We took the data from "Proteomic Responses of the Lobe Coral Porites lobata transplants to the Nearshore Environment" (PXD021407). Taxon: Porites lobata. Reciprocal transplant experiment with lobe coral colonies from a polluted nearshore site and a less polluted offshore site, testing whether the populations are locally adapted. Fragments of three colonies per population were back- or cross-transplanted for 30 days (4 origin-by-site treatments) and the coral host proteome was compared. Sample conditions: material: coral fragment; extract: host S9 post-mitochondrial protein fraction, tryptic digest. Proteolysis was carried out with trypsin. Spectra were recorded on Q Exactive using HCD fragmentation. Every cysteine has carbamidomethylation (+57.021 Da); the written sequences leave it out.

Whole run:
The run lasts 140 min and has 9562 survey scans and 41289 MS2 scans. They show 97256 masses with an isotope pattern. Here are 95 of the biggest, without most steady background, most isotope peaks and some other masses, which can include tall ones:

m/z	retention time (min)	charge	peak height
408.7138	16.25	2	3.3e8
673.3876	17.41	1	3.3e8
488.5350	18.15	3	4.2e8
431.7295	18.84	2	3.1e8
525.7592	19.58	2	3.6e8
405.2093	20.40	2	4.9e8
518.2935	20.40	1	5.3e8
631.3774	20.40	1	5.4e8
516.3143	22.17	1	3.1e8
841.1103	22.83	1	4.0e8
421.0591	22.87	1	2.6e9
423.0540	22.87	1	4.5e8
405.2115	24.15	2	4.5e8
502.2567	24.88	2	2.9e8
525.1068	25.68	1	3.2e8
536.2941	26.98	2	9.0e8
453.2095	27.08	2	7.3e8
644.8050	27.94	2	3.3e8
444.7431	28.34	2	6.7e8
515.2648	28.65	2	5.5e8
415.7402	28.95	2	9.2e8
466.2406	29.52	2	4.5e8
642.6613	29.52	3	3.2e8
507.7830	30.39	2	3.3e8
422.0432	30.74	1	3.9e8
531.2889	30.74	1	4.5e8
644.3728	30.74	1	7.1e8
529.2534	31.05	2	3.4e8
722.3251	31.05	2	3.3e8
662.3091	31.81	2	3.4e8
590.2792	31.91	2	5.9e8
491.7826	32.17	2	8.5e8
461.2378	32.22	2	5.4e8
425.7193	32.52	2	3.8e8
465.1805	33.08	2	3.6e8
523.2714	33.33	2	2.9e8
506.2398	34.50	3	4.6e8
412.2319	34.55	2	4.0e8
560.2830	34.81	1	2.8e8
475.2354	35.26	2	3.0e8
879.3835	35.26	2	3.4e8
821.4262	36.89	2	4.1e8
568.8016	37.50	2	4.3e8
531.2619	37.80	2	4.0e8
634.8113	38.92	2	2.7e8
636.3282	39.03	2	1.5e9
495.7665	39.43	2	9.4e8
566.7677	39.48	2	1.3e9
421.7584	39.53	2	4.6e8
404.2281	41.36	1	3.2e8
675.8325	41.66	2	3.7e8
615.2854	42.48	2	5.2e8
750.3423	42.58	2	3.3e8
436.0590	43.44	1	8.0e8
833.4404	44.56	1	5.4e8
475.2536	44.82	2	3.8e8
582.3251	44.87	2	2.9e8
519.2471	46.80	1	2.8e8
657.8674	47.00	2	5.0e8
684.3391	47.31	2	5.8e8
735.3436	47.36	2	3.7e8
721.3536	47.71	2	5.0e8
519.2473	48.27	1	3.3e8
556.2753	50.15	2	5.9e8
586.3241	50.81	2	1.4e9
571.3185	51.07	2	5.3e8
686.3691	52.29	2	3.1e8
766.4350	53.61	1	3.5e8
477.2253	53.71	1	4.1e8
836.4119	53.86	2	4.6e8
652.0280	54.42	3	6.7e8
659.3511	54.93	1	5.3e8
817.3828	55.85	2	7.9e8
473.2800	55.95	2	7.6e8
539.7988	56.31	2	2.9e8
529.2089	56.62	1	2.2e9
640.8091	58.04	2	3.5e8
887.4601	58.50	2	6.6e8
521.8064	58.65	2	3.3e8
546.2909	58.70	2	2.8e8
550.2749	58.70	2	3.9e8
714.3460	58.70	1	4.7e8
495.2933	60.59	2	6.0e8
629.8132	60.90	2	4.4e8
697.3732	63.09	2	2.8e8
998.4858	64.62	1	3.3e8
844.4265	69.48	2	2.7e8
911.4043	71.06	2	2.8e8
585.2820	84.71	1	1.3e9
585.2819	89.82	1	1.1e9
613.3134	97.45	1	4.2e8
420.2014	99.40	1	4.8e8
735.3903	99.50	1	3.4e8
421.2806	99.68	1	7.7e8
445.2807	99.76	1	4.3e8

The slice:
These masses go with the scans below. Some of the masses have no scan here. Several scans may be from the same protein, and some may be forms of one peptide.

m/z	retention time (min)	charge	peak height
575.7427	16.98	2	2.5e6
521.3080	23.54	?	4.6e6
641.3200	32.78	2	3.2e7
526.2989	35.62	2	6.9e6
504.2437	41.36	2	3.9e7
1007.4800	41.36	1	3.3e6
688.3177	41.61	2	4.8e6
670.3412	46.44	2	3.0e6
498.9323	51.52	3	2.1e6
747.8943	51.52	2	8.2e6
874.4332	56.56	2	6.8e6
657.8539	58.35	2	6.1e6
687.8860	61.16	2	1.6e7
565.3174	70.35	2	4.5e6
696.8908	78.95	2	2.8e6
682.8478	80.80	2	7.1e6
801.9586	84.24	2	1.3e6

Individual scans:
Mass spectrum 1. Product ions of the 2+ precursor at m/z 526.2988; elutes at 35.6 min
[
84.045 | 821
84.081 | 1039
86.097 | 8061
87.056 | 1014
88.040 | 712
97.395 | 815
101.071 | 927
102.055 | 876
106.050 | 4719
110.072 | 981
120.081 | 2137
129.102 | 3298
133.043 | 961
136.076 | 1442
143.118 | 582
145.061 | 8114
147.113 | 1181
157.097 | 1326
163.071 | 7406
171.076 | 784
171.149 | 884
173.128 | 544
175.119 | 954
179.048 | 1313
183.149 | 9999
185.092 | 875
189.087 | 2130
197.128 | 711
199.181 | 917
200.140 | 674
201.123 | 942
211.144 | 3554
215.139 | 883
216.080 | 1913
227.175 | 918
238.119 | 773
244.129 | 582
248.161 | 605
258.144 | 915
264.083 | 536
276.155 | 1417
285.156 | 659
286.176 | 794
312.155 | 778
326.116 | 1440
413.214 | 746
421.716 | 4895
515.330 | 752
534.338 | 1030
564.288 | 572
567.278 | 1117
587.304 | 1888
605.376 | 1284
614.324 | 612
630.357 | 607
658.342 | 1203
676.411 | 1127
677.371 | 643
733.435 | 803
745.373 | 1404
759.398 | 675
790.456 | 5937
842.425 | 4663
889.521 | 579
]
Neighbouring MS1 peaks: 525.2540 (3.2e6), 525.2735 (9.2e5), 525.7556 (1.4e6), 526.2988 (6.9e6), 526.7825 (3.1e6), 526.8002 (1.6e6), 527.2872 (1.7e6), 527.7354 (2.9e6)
Peak assignments:
y1 106.05
y2 163.07
y10^2 413.21
b2 227.18
b5 534.34
b6 605.38
b7 676.41
b8 733.44
b9 790.46
b10 889.52
y1-18 88.04
y2-18 145.06
y3-18 244.13
a2 199.18
int(AGGV) 285.16
Imm-L/I 86.10
Imm-H 110.07
Best hit: ILVHAAAGGVGS (confidence 99%)

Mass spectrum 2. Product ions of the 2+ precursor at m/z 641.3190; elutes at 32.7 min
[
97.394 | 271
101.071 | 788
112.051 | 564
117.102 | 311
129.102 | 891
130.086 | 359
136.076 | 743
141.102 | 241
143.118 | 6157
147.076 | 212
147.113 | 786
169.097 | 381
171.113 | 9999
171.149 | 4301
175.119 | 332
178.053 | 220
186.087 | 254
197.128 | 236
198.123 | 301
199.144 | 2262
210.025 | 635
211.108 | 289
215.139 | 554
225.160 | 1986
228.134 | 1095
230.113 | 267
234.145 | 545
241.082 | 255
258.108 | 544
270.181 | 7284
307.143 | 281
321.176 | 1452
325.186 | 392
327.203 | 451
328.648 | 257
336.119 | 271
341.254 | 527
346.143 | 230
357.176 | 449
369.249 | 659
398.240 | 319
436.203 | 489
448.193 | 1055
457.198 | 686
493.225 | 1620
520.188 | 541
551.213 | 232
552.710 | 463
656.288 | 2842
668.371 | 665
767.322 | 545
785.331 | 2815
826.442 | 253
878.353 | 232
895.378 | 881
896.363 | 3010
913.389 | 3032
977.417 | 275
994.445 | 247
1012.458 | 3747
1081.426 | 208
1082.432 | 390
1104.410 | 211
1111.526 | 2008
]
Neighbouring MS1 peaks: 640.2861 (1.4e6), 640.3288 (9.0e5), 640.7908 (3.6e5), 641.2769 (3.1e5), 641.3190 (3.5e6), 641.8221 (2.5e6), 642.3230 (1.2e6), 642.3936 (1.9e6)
Peak assignments:
y1 147.11
y2 234.15
y3 321.18
y4 436.20
y5 493.23
y6 656.29
y6^2 328.65
y7 785.33
y8 913.39
y8^2 457.20
y9 1012.46
y10 1111.53
b2 171.11
b3 270.18
b4 369.25
y1-18 129.10
y1-17 130.09
y7-18 767.32
y8-18 895.38
y8-17 896.36
y8-18^2 448.19
y9-18 994.45
a2 143.12
a4 341.25
int(VV-28) 171.15
int(VV) 199.14
int(VQ) 228.13
int(QE-28) 230.11
int(QE) 258.11
int(VVQ) 327.20
int(YGD) 336.12
int(VQE) 357.18
Imm-Q 101.07
Imm-Y 136.08
Best hit: AVVVQEYGDSSK (confidence 99%)

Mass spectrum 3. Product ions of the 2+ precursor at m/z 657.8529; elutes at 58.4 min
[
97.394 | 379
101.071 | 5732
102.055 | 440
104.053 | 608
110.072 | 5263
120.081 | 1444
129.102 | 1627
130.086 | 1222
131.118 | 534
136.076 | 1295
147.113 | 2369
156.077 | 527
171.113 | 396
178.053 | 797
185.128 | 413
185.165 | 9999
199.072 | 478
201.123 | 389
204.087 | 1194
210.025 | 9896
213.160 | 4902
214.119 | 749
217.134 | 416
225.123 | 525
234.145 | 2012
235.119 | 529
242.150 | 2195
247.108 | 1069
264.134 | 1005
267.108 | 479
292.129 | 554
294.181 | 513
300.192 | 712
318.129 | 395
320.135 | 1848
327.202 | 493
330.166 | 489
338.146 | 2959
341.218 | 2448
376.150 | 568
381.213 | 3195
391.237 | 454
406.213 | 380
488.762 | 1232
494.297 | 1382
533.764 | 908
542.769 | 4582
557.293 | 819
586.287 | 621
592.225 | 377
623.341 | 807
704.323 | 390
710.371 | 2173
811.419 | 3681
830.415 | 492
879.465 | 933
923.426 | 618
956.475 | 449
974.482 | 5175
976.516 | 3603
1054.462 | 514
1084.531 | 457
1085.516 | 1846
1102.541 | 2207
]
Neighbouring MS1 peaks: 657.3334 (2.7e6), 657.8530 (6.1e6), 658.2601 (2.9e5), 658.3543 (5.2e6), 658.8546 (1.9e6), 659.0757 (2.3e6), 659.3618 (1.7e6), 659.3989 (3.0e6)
Peak assignments:
y1 147.11
y2 234.15
y3 381.21
y4 494.30
y5 623.34
y6 710.37
y7 811.42
y7^2 406.21
y8 974.48
y9 1102.54
b2 213.16
b3 341.22
y1-18 129.10
y1-17 130.09
y8-18 956.48
y9-18 1084.53
y9-17 1085.52
y9-18^2 542.77
a2 185.17
int(LQ) 242.15
int(QY-28) 264.13
int(QY) 292.13
int(TSE) 318.13
int(SEI) 330.17
Imm-Q 101.07
Imm-E 102.06
Imm-F 120.08
Imm-Y 136.08
Best hit: VLQYTSEIFSK (confidence 99%)

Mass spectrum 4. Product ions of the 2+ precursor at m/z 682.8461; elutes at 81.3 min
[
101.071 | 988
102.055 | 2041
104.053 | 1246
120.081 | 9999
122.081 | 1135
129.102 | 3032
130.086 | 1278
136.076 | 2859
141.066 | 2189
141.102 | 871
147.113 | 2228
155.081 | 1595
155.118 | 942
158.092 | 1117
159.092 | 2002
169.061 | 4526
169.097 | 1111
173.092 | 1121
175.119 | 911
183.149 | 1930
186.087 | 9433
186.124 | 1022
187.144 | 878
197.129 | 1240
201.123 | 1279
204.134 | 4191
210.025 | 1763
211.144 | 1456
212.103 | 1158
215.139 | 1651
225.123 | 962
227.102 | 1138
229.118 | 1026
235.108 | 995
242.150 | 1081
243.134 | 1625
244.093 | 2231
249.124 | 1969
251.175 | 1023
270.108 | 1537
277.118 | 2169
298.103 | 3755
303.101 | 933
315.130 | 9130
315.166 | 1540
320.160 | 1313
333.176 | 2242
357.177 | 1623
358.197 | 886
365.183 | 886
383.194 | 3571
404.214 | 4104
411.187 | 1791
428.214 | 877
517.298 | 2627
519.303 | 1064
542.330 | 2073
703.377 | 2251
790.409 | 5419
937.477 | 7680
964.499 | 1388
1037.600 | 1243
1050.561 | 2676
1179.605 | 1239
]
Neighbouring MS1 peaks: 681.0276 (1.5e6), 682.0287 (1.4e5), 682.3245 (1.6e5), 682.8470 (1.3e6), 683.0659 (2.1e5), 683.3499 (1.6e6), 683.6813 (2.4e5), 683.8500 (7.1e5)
Peak assignments:
y1 147.11
y2 204.13
y3 333.18
y4 404.21
y5 517.30
y6 703.38
y7 790.41
y8 937.48
y9 1050.56
y10 1179.61
b2 186.09
b3 315.13
b4 428.21
y1-18 129.10
y1-17 130.09
y2-18 186.12
y3-18 315.17
b2-17 169.06
b3-17 298.10
b4-17 411.19
a2 158.09
int(EL-28) 215.14
int(EL-18) 225.12
int(FS) 235.11
int(EL) 243.13
int(NE) 244.09
int(NEL) 357.18
Imm-E 102.06
Imm-F 120.08
Imm-W 159.09
Best hit: ANELFSWLAEGK (confidence 99%)

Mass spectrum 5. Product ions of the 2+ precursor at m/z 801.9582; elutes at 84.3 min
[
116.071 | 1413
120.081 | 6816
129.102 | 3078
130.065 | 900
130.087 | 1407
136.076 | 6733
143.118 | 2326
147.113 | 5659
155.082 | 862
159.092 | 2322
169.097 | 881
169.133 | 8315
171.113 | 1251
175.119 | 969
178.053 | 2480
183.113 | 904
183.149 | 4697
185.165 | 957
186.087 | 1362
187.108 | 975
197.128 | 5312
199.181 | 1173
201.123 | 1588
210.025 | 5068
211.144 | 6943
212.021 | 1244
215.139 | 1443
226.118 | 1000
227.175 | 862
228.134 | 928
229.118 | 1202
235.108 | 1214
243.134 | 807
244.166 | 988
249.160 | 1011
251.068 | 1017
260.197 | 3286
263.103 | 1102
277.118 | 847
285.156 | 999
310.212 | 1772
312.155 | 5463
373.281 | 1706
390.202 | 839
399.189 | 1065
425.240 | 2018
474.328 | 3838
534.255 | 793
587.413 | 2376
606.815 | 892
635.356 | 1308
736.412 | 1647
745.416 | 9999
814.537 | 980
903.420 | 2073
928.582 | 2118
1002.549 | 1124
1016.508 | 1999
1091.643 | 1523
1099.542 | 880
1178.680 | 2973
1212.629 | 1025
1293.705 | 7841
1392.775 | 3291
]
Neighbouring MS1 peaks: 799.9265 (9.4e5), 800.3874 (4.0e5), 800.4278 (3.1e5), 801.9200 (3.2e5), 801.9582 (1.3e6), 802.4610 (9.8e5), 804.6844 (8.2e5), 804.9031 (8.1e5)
Peak assignments:
y1 147.11
y2 260.20
y3 373.28
y4 474.33
y5 587.41
y7 814.54
y8 928.58
y9 1091.64
y10 1178.68
y11 1293.71
y12 1392.78
y13^2 745.42
b2 211.14
b3 310.21
b4 425.24
b8 903.42
b9 1016.51
y1-18 129.10
y1-17 130.09
y13-18^2 736.41
b11-18 1212.63
a2 183.15
int(PV-28) 169.13
int(PV) 197.13
int(IL-28) 199.18
int(LT) 215.14
int(IL) 227.18
int(NI) 228.13
int(PVD) 312.16
int(PVDS) 399.19
Imm-Y 136.08
Best hit: IPVDSYNNILTLLK (confidence 99%)

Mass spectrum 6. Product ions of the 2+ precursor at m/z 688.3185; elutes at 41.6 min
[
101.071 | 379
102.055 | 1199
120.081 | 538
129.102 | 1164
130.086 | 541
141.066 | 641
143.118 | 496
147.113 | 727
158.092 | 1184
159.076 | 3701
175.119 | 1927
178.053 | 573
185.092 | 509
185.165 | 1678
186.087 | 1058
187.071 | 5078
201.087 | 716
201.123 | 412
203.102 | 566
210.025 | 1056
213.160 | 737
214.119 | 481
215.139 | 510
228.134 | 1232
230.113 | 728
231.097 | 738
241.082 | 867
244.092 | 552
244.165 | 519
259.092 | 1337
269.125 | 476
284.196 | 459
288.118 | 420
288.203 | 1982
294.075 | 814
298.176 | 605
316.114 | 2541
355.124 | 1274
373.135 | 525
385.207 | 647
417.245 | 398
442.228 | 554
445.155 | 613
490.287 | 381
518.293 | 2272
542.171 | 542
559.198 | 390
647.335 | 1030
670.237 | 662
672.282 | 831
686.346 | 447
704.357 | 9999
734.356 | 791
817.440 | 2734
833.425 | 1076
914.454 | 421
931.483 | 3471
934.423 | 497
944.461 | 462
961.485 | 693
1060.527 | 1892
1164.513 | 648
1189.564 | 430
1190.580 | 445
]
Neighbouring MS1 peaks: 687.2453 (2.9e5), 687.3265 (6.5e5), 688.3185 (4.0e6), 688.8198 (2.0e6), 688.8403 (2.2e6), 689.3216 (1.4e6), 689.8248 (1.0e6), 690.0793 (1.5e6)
Peak assignments:
y1 175.12
y2 288.20
y3 417.25
y4 518.29
y5 647.34
y6 704.36
y7 817.44
y8 931.48
y9 1060.53
y10 1189.56
b2 187.07
b3 316.11
b4 445.16
b5 559.20
b6 672.28
y1-17 158.09
y6-18 686.35
y8-17 914.45
b5-17 542.17
a2 159.08
a3 288.12
int(AE) 201.09
int(ET-28) 203.10
int(NL) 228.13
int(ET) 231.10
int(EE-18) 241.08
int(EN) 244.09
int(EE) 259.09
int(EEN-18) 355.12
int(EEN) 373.14
Imm-E 102.06
Best hit: DAEENLGETEIR (confidence 99%)

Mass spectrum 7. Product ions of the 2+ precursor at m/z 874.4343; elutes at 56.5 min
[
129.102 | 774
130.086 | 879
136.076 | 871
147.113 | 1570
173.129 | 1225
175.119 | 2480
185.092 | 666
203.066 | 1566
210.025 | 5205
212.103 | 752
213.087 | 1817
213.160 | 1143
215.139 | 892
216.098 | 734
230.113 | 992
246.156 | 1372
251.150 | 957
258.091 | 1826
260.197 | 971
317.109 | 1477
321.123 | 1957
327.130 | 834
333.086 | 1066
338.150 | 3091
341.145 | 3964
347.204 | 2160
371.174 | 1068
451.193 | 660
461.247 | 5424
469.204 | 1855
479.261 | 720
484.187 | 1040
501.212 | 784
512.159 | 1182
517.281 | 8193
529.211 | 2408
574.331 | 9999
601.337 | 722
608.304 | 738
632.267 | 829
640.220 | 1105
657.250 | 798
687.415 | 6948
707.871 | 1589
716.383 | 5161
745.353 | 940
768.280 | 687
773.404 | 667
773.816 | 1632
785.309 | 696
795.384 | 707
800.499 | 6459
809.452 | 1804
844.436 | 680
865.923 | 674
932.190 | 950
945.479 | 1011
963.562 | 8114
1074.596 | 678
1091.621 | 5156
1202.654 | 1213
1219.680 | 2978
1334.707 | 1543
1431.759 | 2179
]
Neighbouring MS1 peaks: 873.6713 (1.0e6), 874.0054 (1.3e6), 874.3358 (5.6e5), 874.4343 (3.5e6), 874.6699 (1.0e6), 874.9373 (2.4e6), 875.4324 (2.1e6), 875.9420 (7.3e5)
Peak assignments:
y1 175.12
y2 246.16
y3 347.20
y4 461.25
y5 574.33
y6 687.42
y7 800.50
y8 963.56
y9 1091.62
y10 1219.68
y11 1334.71
y12 1431.76
y12^2 716.38
y13^2 773.40
b2 203.07
b3 317.11
b6 657.25
b7 785.31
y9-17 1074.60
y10-17 1202.65
y10-18^2 601.34
y12-17^2 707.87
b5-17 512.16
b6-17 640.22
b7-17 768.28
precursor-17^2 865.92
int(PD-28) 185.09
int(NP) 212.10
int(PD) 213.09
int(NT) 216.10
int(DNP) 327.13
int(PDQ) 341.15
int(PDQQ) 469.20
int(PDQQY) 632.27
int(PDQQYL) 745.35
Imm-Y 136.08
Best hit: SDNPDQQYLILNTAR (confidence 99%)

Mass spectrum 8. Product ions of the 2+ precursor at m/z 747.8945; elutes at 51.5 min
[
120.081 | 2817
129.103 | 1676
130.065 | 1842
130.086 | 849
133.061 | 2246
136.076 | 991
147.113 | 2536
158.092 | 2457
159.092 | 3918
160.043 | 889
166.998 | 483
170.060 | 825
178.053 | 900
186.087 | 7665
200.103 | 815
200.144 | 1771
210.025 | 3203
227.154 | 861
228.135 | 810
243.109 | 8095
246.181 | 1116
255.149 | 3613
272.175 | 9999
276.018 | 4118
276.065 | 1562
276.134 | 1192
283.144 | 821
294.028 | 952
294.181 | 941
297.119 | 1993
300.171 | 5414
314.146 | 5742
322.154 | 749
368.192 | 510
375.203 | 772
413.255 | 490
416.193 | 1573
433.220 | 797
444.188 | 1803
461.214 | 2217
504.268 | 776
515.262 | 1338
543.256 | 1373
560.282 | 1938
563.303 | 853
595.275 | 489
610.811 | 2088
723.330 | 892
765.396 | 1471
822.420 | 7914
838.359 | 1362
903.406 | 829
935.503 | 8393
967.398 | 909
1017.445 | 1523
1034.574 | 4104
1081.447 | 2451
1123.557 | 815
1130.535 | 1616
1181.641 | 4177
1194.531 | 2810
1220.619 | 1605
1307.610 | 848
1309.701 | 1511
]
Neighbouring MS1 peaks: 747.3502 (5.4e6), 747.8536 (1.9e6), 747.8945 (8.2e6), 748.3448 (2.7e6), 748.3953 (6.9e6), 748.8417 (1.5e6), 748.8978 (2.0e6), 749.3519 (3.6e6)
Peak assignments:
y1 147.11
y2 246.18
y5 563.30
y7 765.40
y8 822.42
y9 935.50
y10 1034.57
y11 1181.64
y13 1309.70
b2 186.09
b3 243.11
b4 314.15
b5 461.21
b6 560.28
y1-18 129.10
y1-17 130.09
b4-17 297.12
b5-17 444.19
b6-17 543.26
a2 158.09
a5 433.22
int(AGA) 200.10
int(GAF) 276.13
int(GAFV) 375.20
Imm-F 120.08
Best hit: NAGAFVIGTTSTEVK (confidence 99%)
Probable second peptide in the scan: WLLNEDQM(+15.99)ATEK [z=2] - b2 300.17, b3 413.26, y5 595.28, y6 723.33, y7 838.36, y8 967.40, y9 1081.45, y10 1194.53, y11 1307.61

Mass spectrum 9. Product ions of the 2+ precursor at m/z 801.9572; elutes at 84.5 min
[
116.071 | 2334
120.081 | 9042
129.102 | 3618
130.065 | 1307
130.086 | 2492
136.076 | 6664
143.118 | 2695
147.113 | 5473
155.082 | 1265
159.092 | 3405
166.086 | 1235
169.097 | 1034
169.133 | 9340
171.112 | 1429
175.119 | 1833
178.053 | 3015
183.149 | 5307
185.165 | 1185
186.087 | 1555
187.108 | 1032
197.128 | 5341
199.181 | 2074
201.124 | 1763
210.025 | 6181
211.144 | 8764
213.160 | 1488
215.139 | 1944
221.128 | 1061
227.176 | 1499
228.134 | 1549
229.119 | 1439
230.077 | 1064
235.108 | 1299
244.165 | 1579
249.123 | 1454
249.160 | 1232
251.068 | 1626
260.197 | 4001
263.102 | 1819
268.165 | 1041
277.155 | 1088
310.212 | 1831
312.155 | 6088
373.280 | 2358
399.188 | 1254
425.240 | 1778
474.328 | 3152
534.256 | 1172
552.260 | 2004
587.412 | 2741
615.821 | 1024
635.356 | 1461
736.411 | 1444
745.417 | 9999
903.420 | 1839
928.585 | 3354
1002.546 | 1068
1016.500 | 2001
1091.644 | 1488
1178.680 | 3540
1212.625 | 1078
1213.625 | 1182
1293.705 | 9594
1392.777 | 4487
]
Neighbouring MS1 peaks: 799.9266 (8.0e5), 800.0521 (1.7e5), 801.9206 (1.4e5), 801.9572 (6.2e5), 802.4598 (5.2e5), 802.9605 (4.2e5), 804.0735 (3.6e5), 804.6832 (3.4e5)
The same precursor as scan 5 and at about the same time. Shared peaks include that scan's y4, y5, y8, y9, y10, y11, y12 and y13^2.
Peak assignments:
y1 147.11
y2 260.20
y3 373.28
y4 474.33
y5 587.41
y8 928.59
y9 1091.64
y10 1178.68
y11 1293.71
y12 1392.78
y13^2 745.42
b2 211.14
b3 310.21
b4 425.24
b8 903.42
b9 1016.50
y1-18 129.10
y1-17 130.09
y13-18^2 736.41
b11-18 1212.63
a2 183.15
int(PV-28) 169.13
int(PV) 197.13
int(IL-28) 199.18
int(LT) 215.14
int(IL) 227.18
int(NI) 228.13
int(PVD) 312.16
int(PVDS) 399.19
Imm-Y 136.08
b11-18 13C 1213.63
Best hit: IPVDSYNNILTLLK (confidence 99%)

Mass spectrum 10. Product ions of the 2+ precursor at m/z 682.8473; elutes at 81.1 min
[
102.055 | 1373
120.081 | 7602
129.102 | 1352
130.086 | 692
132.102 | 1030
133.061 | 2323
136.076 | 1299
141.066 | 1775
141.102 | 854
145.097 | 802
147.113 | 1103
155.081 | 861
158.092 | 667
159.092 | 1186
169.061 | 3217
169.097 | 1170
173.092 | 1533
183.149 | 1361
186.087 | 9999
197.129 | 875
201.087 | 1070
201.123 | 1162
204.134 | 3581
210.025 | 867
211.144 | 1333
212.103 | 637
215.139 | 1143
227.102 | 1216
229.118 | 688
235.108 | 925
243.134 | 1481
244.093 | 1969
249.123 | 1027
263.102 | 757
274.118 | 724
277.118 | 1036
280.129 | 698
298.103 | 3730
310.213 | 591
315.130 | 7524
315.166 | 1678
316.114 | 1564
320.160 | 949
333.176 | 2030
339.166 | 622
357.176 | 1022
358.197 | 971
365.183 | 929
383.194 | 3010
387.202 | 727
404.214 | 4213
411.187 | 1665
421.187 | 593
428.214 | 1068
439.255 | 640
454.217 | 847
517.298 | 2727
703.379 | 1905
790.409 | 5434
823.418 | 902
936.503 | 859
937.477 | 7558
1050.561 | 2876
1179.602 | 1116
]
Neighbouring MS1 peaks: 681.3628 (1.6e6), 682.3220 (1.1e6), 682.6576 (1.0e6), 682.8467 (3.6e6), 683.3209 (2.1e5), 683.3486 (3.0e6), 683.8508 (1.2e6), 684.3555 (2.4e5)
The same precursor as scan 4 and at about the same time. Recurring here: scan 4's y3, y4, y5, y6, y7, y8, y9 and y10.
Peak assignments:
y1 147.11
y2 204.13
y3 333.18
y4 404.21
y5 517.30
y6 703.38
y7 790.41
y8 937.48
y9 1050.56
y10 1179.60
b2 186.09
b3 315.13
b4 428.21
y1-18 129.10
y1-17 130.09
y3-18 315.17
b2-17 169.06
b3-17 298.10
b4-17 411.19
a2 158.09
int(AE-28) 173.09
int(AE) 201.09
int(EL-28) 215.14
int(FS) 235.11
int(EL) 243.13
int(NE) 244.09
int(SW) 274.12
int(NEL-18) 339.17
int(NEL) 357.18
int(SWL) 387.20
int(FSW) 421.19
Imm-E 102.06
Imm-F 120.08
Imm-W 159.09
Best hit: ANELFSWLAEGK (confidence 99%)

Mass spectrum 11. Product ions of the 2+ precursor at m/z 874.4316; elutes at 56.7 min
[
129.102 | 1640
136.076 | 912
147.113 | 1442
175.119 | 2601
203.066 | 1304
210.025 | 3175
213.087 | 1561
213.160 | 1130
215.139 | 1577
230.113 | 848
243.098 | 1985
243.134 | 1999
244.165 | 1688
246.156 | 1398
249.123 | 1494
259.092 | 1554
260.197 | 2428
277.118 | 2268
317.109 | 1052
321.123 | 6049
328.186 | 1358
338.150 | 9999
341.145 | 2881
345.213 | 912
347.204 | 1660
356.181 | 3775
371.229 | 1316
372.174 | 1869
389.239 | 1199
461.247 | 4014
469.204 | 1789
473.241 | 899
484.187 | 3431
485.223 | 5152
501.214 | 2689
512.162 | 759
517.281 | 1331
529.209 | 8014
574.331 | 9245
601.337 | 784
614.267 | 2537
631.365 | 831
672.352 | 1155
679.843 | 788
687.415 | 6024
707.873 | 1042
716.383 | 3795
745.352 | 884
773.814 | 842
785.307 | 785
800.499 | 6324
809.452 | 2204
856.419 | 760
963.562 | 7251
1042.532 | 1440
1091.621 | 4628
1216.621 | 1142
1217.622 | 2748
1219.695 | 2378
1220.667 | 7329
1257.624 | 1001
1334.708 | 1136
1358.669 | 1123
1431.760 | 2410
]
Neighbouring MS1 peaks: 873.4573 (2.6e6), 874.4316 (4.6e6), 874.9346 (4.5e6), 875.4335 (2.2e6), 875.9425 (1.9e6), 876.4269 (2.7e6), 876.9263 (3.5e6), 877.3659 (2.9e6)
The same precursor as scan 7 and at about the same time. Recurring here: that scan's y5, y6, y7, y8, y9, y11, y12 and y12^2.
Peak assignments:
y1 175.12
y2 246.16
y3 347.20
y4 461.25
y5 574.33
y6 687.42
y7 800.50
y8 963.56
y9 1091.62
y11 1334.71
y12 1431.76
y12^2 716.38
b2 203.07
b3 317.11
b7 785.31
y10-18^2 601.34
y12-17^2 707.87
b5-17 512.16
int(PDQ) 341.15
int(PDQQ) 469.20
int(PDQQYL) 745.35
Imm-Y 136.08
Best hit: SDNPDQQYLILNTAR (confidence 99%)

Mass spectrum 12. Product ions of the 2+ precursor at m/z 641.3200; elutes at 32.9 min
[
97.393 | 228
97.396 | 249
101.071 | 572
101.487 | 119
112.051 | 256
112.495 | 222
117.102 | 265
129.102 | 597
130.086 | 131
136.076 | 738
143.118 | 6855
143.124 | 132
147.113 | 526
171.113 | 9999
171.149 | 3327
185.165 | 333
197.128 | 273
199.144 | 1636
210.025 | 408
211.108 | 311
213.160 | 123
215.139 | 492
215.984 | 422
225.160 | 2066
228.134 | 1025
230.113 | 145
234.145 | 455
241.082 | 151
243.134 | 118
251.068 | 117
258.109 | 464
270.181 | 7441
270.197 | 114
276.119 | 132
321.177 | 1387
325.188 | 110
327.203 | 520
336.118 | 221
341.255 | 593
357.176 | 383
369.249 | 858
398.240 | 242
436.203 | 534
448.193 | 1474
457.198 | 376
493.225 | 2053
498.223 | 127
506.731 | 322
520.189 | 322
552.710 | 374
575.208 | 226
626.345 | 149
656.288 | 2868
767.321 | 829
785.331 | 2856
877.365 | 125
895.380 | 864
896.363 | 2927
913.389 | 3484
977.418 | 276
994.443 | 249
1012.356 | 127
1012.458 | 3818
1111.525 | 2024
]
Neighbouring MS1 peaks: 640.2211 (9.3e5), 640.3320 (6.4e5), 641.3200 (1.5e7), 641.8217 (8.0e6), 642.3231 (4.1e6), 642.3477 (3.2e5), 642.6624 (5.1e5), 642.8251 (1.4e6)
Same precursor as scan 2 and at about the same time. Recurring here: scan 2's y4, y5, y6, y7, y8, y8^2, y9 and y10.
Peak assignments:
y1 147.11
y2 234.15
y3 321.18
y4 436.20
y5 493.23
y6 656.29
y7 785.33
y8 913.39
y8^2 457.20
y9 1012.46
y9^2 506.73
y10 1111.53
b2 171.11
b3 270.18
b4 369.25
b6 626.35
y1-18 129.10
y1-17 130.09
y7-18 767.32
y8-18 895.38
y8-17 896.36
y8-18^2 448.19
y9-18 994.44
y9-17^2 498.22
a2 143.12
a4 341.26
int(VV-28) 171.15
int(VV) 199.14
int(VQ) 228.13
int(QE-28) 230.11
int(QE) 258.11
int(VVQ) 327.20
int(YGD) 336.12
int(VQE) 357.18
Imm-Q 101.07
Imm-Y 136.08
Best hit: AVVVQEYGDSSK (confidence 99%)

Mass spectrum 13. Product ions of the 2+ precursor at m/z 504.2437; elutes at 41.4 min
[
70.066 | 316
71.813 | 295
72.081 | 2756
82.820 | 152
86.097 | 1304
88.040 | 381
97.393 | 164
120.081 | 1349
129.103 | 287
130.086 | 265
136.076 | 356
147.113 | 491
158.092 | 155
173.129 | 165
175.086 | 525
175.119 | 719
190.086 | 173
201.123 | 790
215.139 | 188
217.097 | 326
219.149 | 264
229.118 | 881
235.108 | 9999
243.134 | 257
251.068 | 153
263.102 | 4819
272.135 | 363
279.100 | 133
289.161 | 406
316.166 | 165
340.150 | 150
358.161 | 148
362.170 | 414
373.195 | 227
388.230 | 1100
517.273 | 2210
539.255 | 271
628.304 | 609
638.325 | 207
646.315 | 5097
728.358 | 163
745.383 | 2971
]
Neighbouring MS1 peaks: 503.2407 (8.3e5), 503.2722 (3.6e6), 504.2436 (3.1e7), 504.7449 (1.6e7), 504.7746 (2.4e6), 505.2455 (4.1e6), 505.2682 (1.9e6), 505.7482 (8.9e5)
Peak assignments:
y1 175.12
y2 289.16
y3 388.23
y4 517.27
y5 646.32
y6 745.38
y6^2 373.20
b2 263.10
b3 362.17
y1-17 158.09
y2-17 272.14
y5-18 628.30
y6-17 728.36
a1 88.04
a2 235.11
int(VE-28) 201.12
int(VE) 229.12
int(VEE-18) 340.15
int(VEE) 358.16
Imm-V 72.08
Imm-F 120.08
Best hit: DFVEEVNR (confidence 99%)

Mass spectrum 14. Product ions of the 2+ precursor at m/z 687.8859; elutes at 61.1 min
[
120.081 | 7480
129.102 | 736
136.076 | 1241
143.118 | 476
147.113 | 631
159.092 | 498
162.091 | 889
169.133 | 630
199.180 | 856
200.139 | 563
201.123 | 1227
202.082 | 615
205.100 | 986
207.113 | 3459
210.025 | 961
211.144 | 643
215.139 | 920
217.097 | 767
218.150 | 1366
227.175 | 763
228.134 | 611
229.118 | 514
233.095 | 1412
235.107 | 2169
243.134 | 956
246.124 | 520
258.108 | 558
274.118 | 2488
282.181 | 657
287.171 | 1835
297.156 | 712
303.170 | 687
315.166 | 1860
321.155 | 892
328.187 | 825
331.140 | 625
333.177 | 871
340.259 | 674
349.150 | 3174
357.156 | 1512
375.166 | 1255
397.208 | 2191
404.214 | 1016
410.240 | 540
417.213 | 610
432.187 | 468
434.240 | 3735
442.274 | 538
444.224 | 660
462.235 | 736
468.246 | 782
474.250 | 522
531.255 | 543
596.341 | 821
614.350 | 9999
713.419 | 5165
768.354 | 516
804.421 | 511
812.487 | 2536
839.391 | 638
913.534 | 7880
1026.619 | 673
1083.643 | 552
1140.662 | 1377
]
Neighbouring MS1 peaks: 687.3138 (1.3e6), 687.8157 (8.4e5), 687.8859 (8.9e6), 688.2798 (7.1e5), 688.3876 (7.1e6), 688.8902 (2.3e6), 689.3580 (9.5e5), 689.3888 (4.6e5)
Peak assignments:
y1 147.11
y2 218.15
y3 333.18
y4 404.21
y6 614.35
y7 713.42
y8 812.49
y9 913.53
y10 1026.62
y11 1083.64
y12 1140.66
b2 235.11
b4 349.15
b5 462.24
y1-18 129.10
y2-18 200.14
y2-17 201.12
y3-18 315.17
y6-18 596.34
b2-18 217.10
b3-18 274.12
b4-18 331.14
b5-18 444.22
a2 207.11
a4 321.16
a5 434.24
int(SGG) 202.08
int(PL) 211.14
int(IT) 215.14
int(GGI) 228.13
int(ADA) 258.11
int(PLA) 282.18
int(PLAD) 397.21
int(PLADA) 468.25
Imm-F 120.08
Best hit: FSGGITVVPLADAK (confidence 99%)

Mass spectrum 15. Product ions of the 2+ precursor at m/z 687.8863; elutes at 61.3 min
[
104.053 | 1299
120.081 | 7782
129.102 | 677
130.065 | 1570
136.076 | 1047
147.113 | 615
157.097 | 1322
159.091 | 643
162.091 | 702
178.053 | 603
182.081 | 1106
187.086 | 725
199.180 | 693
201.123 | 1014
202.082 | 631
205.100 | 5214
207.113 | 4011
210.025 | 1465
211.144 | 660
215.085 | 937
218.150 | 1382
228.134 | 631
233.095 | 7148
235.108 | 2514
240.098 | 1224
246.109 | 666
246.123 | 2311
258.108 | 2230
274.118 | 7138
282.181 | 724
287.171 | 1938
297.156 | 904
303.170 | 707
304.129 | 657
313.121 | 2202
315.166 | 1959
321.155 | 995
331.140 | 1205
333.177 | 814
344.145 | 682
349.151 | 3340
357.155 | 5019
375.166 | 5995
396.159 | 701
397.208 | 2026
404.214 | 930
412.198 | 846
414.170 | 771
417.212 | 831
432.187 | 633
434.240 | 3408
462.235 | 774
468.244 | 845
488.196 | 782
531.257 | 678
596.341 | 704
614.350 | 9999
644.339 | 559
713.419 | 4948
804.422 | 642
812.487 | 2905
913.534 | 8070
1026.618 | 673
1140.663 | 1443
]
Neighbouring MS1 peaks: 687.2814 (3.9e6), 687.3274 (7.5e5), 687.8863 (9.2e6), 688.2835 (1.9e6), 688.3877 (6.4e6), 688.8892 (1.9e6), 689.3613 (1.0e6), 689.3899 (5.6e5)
The same precursor as scan 14 and at about the same time. The peaks in common include that scan's y3, y4, y6, y7, y8, y9, y10 and y12.
Peak assignments:
y1 147.11
y2 218.15
y3 333.18
y4 404.21
y6 614.35
y7 713.42
y8 812.49
y9 913.53
y10 1026.62
y12 1140.66
b2 235.11
b4 349.15
b5 462.24
y1-18 129.10
y2-17 201.12
y3-18 315.17
y6-18 596.34
b3-18 274.12
b4-18 331.14
b7-18 644.34
a2 207.11
a4 321.16
a5 434.24
int(SGG) 202.08
int(PL) 211.14
int(GGI) 228.13
int(ADA) 258.11
int(PLA) 282.18
int(PLAD) 397.21
int(PLADA) 468.24
Imm-F 120.08
Best hit: FSGGITVVPLADAK (confidence 99%)

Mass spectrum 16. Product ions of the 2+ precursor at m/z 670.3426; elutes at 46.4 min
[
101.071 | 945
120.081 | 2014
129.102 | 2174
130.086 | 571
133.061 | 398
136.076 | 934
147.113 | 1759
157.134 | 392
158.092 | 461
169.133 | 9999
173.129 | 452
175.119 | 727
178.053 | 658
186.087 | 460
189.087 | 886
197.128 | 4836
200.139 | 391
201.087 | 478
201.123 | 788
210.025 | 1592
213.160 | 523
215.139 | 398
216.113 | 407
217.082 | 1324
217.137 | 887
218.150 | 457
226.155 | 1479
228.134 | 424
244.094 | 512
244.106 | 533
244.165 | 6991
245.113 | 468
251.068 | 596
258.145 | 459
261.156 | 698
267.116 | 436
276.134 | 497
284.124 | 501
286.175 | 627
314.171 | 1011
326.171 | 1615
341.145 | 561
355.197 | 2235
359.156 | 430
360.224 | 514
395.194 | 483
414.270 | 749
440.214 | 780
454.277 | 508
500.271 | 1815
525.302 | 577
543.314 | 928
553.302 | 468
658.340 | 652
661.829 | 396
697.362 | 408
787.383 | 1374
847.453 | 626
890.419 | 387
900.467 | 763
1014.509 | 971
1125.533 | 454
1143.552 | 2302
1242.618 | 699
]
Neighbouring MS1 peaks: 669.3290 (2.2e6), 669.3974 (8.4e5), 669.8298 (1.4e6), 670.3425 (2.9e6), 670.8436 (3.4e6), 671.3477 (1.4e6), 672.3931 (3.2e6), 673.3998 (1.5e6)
Peak assignments:
y1 147.11
y2 244.17
y4 414.27
y5 543.31
y6 658.34
y7 787.38
y8 900.47
y9 1014.51
y10 1143.55
y11 1242.62
b2 197.13
b3 326.17
b4 440.21
b5 553.30
y1-18 129.10
y1-17 130.09
y2-18 226.16
y5-18 525.30
y10-18 1125.53
a2 169.13
precursor-17^2 661.83
int(NL-28) 200.14
int(NL) 228.13
int(EN) 244.09
Best hit: PVENLEDEGLPK (confidence 99%)

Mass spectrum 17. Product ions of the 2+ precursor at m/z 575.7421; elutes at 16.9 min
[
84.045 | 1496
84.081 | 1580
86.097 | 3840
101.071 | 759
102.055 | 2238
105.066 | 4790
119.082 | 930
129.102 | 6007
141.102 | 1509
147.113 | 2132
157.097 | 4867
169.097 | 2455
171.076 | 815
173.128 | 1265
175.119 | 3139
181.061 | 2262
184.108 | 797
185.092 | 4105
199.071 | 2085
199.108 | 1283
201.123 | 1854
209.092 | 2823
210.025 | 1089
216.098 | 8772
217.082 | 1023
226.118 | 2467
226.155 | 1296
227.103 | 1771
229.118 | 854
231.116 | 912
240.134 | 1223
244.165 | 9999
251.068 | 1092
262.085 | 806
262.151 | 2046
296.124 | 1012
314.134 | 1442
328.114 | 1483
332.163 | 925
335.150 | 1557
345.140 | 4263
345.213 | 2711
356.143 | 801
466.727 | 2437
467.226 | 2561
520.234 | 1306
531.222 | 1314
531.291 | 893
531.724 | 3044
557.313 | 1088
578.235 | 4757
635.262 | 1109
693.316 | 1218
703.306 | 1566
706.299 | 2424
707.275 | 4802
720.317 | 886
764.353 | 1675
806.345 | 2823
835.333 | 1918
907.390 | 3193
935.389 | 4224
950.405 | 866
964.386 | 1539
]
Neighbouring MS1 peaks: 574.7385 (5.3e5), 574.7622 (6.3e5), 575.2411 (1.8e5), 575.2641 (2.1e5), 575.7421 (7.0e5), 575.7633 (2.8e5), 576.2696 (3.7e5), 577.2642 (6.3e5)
Peak assignments:
y1 175.12
y2 335.15
y5 578.24
y6 707.28
y7 806.35
y8 935.39
b2 216.10
b3 345.14
b2-17 199.07
b3-17 328.11
Imm-E-18 84.05
Imm-Q 101.07
Imm-E 102.06
Best hit: SQEVEGGECR (confidence 90%)

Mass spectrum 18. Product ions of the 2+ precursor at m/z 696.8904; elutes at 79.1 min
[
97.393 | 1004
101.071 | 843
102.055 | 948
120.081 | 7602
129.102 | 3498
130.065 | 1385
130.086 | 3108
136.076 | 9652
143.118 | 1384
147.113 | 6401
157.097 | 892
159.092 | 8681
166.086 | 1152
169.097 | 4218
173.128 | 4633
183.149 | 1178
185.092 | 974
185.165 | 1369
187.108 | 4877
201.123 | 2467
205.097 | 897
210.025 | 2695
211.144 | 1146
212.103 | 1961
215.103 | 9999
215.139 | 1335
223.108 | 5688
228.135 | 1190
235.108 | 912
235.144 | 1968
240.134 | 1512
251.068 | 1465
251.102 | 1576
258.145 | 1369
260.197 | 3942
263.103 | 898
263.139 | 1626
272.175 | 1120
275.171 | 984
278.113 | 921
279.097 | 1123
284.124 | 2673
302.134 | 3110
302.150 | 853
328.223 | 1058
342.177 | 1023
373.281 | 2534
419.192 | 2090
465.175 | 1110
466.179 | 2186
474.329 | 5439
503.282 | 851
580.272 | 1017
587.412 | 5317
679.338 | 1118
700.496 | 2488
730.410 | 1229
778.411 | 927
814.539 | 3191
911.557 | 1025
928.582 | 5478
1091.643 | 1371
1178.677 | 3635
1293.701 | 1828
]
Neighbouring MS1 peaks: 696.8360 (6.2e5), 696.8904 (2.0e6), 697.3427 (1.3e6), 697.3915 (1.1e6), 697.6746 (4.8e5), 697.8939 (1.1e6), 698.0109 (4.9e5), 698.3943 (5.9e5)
Relative to scan 9, the neutral mass is about 210.13 Da lighter. The peaks in common include that scan's y2, y3, y4, y5, y8, y9, y10 and y11. Moved by the same mass: scan 9's b4 to 215.10 (b2 here).
Peak assignments:
y1 147.11
y2 260.20
y3 373.28
y4 474.33
y5 587.41
y6 700.50
y7 814.54
y8 928.58
y9 1091.64
y10 1178.68
y11 1293.70
b2 215.10
b3 302.13
y1-18 129.10
y1-17 130.09
y8-17 911.56
b3-18 284.12
a2 187.11
int(LT) 215.14
int(SY-28) 223.11
int(NI) 228.14
int(SY) 251.10
int(YN) 278.11
int(ILT) 328.22
int(NNI) 342.18
Imm-Y 136.08
Best hit: VDSYNNILTLLK (confidence 99%)

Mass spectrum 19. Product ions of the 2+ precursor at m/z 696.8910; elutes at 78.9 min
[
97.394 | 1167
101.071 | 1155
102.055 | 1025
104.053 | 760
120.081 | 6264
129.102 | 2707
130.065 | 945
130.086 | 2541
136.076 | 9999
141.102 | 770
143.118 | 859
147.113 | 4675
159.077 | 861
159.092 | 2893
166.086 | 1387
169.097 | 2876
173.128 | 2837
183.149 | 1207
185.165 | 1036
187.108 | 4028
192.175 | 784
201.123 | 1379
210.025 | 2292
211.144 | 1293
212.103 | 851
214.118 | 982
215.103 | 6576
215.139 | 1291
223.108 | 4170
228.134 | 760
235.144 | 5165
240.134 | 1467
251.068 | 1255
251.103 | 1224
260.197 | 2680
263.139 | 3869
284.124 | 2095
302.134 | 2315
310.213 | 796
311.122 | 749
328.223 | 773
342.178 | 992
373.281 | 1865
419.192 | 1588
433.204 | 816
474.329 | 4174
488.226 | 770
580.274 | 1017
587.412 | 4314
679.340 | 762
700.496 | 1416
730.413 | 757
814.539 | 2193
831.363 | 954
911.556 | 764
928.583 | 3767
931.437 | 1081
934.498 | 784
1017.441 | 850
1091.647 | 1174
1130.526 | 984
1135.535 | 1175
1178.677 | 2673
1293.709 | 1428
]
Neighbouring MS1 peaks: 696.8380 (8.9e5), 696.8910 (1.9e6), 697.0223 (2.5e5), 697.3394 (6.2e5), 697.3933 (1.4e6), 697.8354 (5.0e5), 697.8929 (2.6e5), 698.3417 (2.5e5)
The same precursor as scan 18 and at about the same time. Recurring here: scan 18's y4, y5, y6, y7, y8, y9, y10 and y11.
Peak assignments:
y1 147.11
y2 260.20
y3 373.28
y4 474.33
y5 587.41
y6 700.50
y7 814.54
y8 928.58
y9 1091.65
y10 1178.68
y11 1293.71
b2 215.10
b3 302.13
y1-18 129.10
y1-17 130.09
y8-17 911.56
b3-18 284.12
a2 187.11
int(LT) 215.14
int(SY-28) 223.11
int(NI) 228.13
int(SY) 251.10
int(ILT-18) 310.21
int(ILT) 328.22
int(NNI) 342.18
Imm-Y 136.08
Best hit: VDSYNNILTLLK (confidence 99%)

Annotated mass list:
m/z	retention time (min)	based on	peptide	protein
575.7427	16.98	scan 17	SQEVEGGECR	Vacuolar protein sorting-associated protein 35 (A0ABN8RF32)
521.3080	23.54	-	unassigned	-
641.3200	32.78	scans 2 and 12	AVVVQEYGDSSK	Enoyl reductase (ER) domain-containing protein (A0ABN8N8Y7)
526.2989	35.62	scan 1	ILVHAAAGGVGS	Enoyl reductase (ER) domain-containing protein (A0ABN8N8Y7)
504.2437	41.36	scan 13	DFVEEVNR	Enoyl reductase (ER) domain-containing protein (A0ABN8N8Y7)
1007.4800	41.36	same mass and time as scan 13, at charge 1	DFVEEVNR	Enoyl reductase (ER) domain-containing protein (A0ABN8N8Y7)
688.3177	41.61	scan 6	DAEENLGETEIR	26S proteasome non-ATPase regulatory subunit 6 (A0ABN8PV76)
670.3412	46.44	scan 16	PVENLEDEGLPK	26S proteasome non-ATPase regulatory subunit 6 (A0ABN8PV76)
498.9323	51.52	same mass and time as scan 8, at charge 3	NAGAFVIGTTSTEVK	Enoyl reductase (ER) domain-containing protein (A0ABN8N8Y7)
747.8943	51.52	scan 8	NAGAFVIGTTSTEVK	Enoyl reductase (ER) domain-containing protein (A0ABN8N8Y7)
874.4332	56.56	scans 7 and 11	SDNPDQQYLILNTAR	Vacuolar protein sorting-associated protein 35 (A0ABN8RF32)
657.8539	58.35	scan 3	VLQYTSEIFSK	Vacuolar protein sorting-associated protein 35 (A0ABN8RF32)
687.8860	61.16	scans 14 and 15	FSGGITVVPLADAK	Enoyl reductase (ER) domain-containing protein (A0ABN8N8Y7)
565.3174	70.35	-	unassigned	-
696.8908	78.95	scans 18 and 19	VDSYNNILTLLK	Vacuolar protein sorting-associated protein 35 (A0ABN8RF32)
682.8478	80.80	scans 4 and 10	ANELFSWLAEGK	Enoyl reductase (ER) domain-containing protein (A0ABN8N8Y7)
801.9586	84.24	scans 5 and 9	IPVDSYNNILTLLK	Vacuolar protein sorting-associated protein 35 (A0ABN8RF32)

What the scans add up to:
- Scans 1, 2, 4, 8, 10, 12, 13, 14 and 15: 6 peptides of Enoyl reductase (ER) domain-containing protein (PLOB_00000630, A0ABN8N8Y7). These scans cover residues 30-41, 170-181, 189-203, 222-229, 305-316 and 319-332 of its 351 residues.
- Scans 3, 5, 7, 9, 11, 17, 18 and 19: 5 peptides of Vacuolar protein sorting-associated protein 35 (PLOB_00018284, A0ABN8RF32). These scans cover residues 375-385, 407-420, 503-517 and 685-694 of its 800 residues.
- Scans 6 and 16: 2 peptides of 26S proteasome non-ATPase regulatory subunit 6 (PLOB_00048423, A0ABN8PV76). These scans cover residues 2-13 and 90-101 of its 389 residues.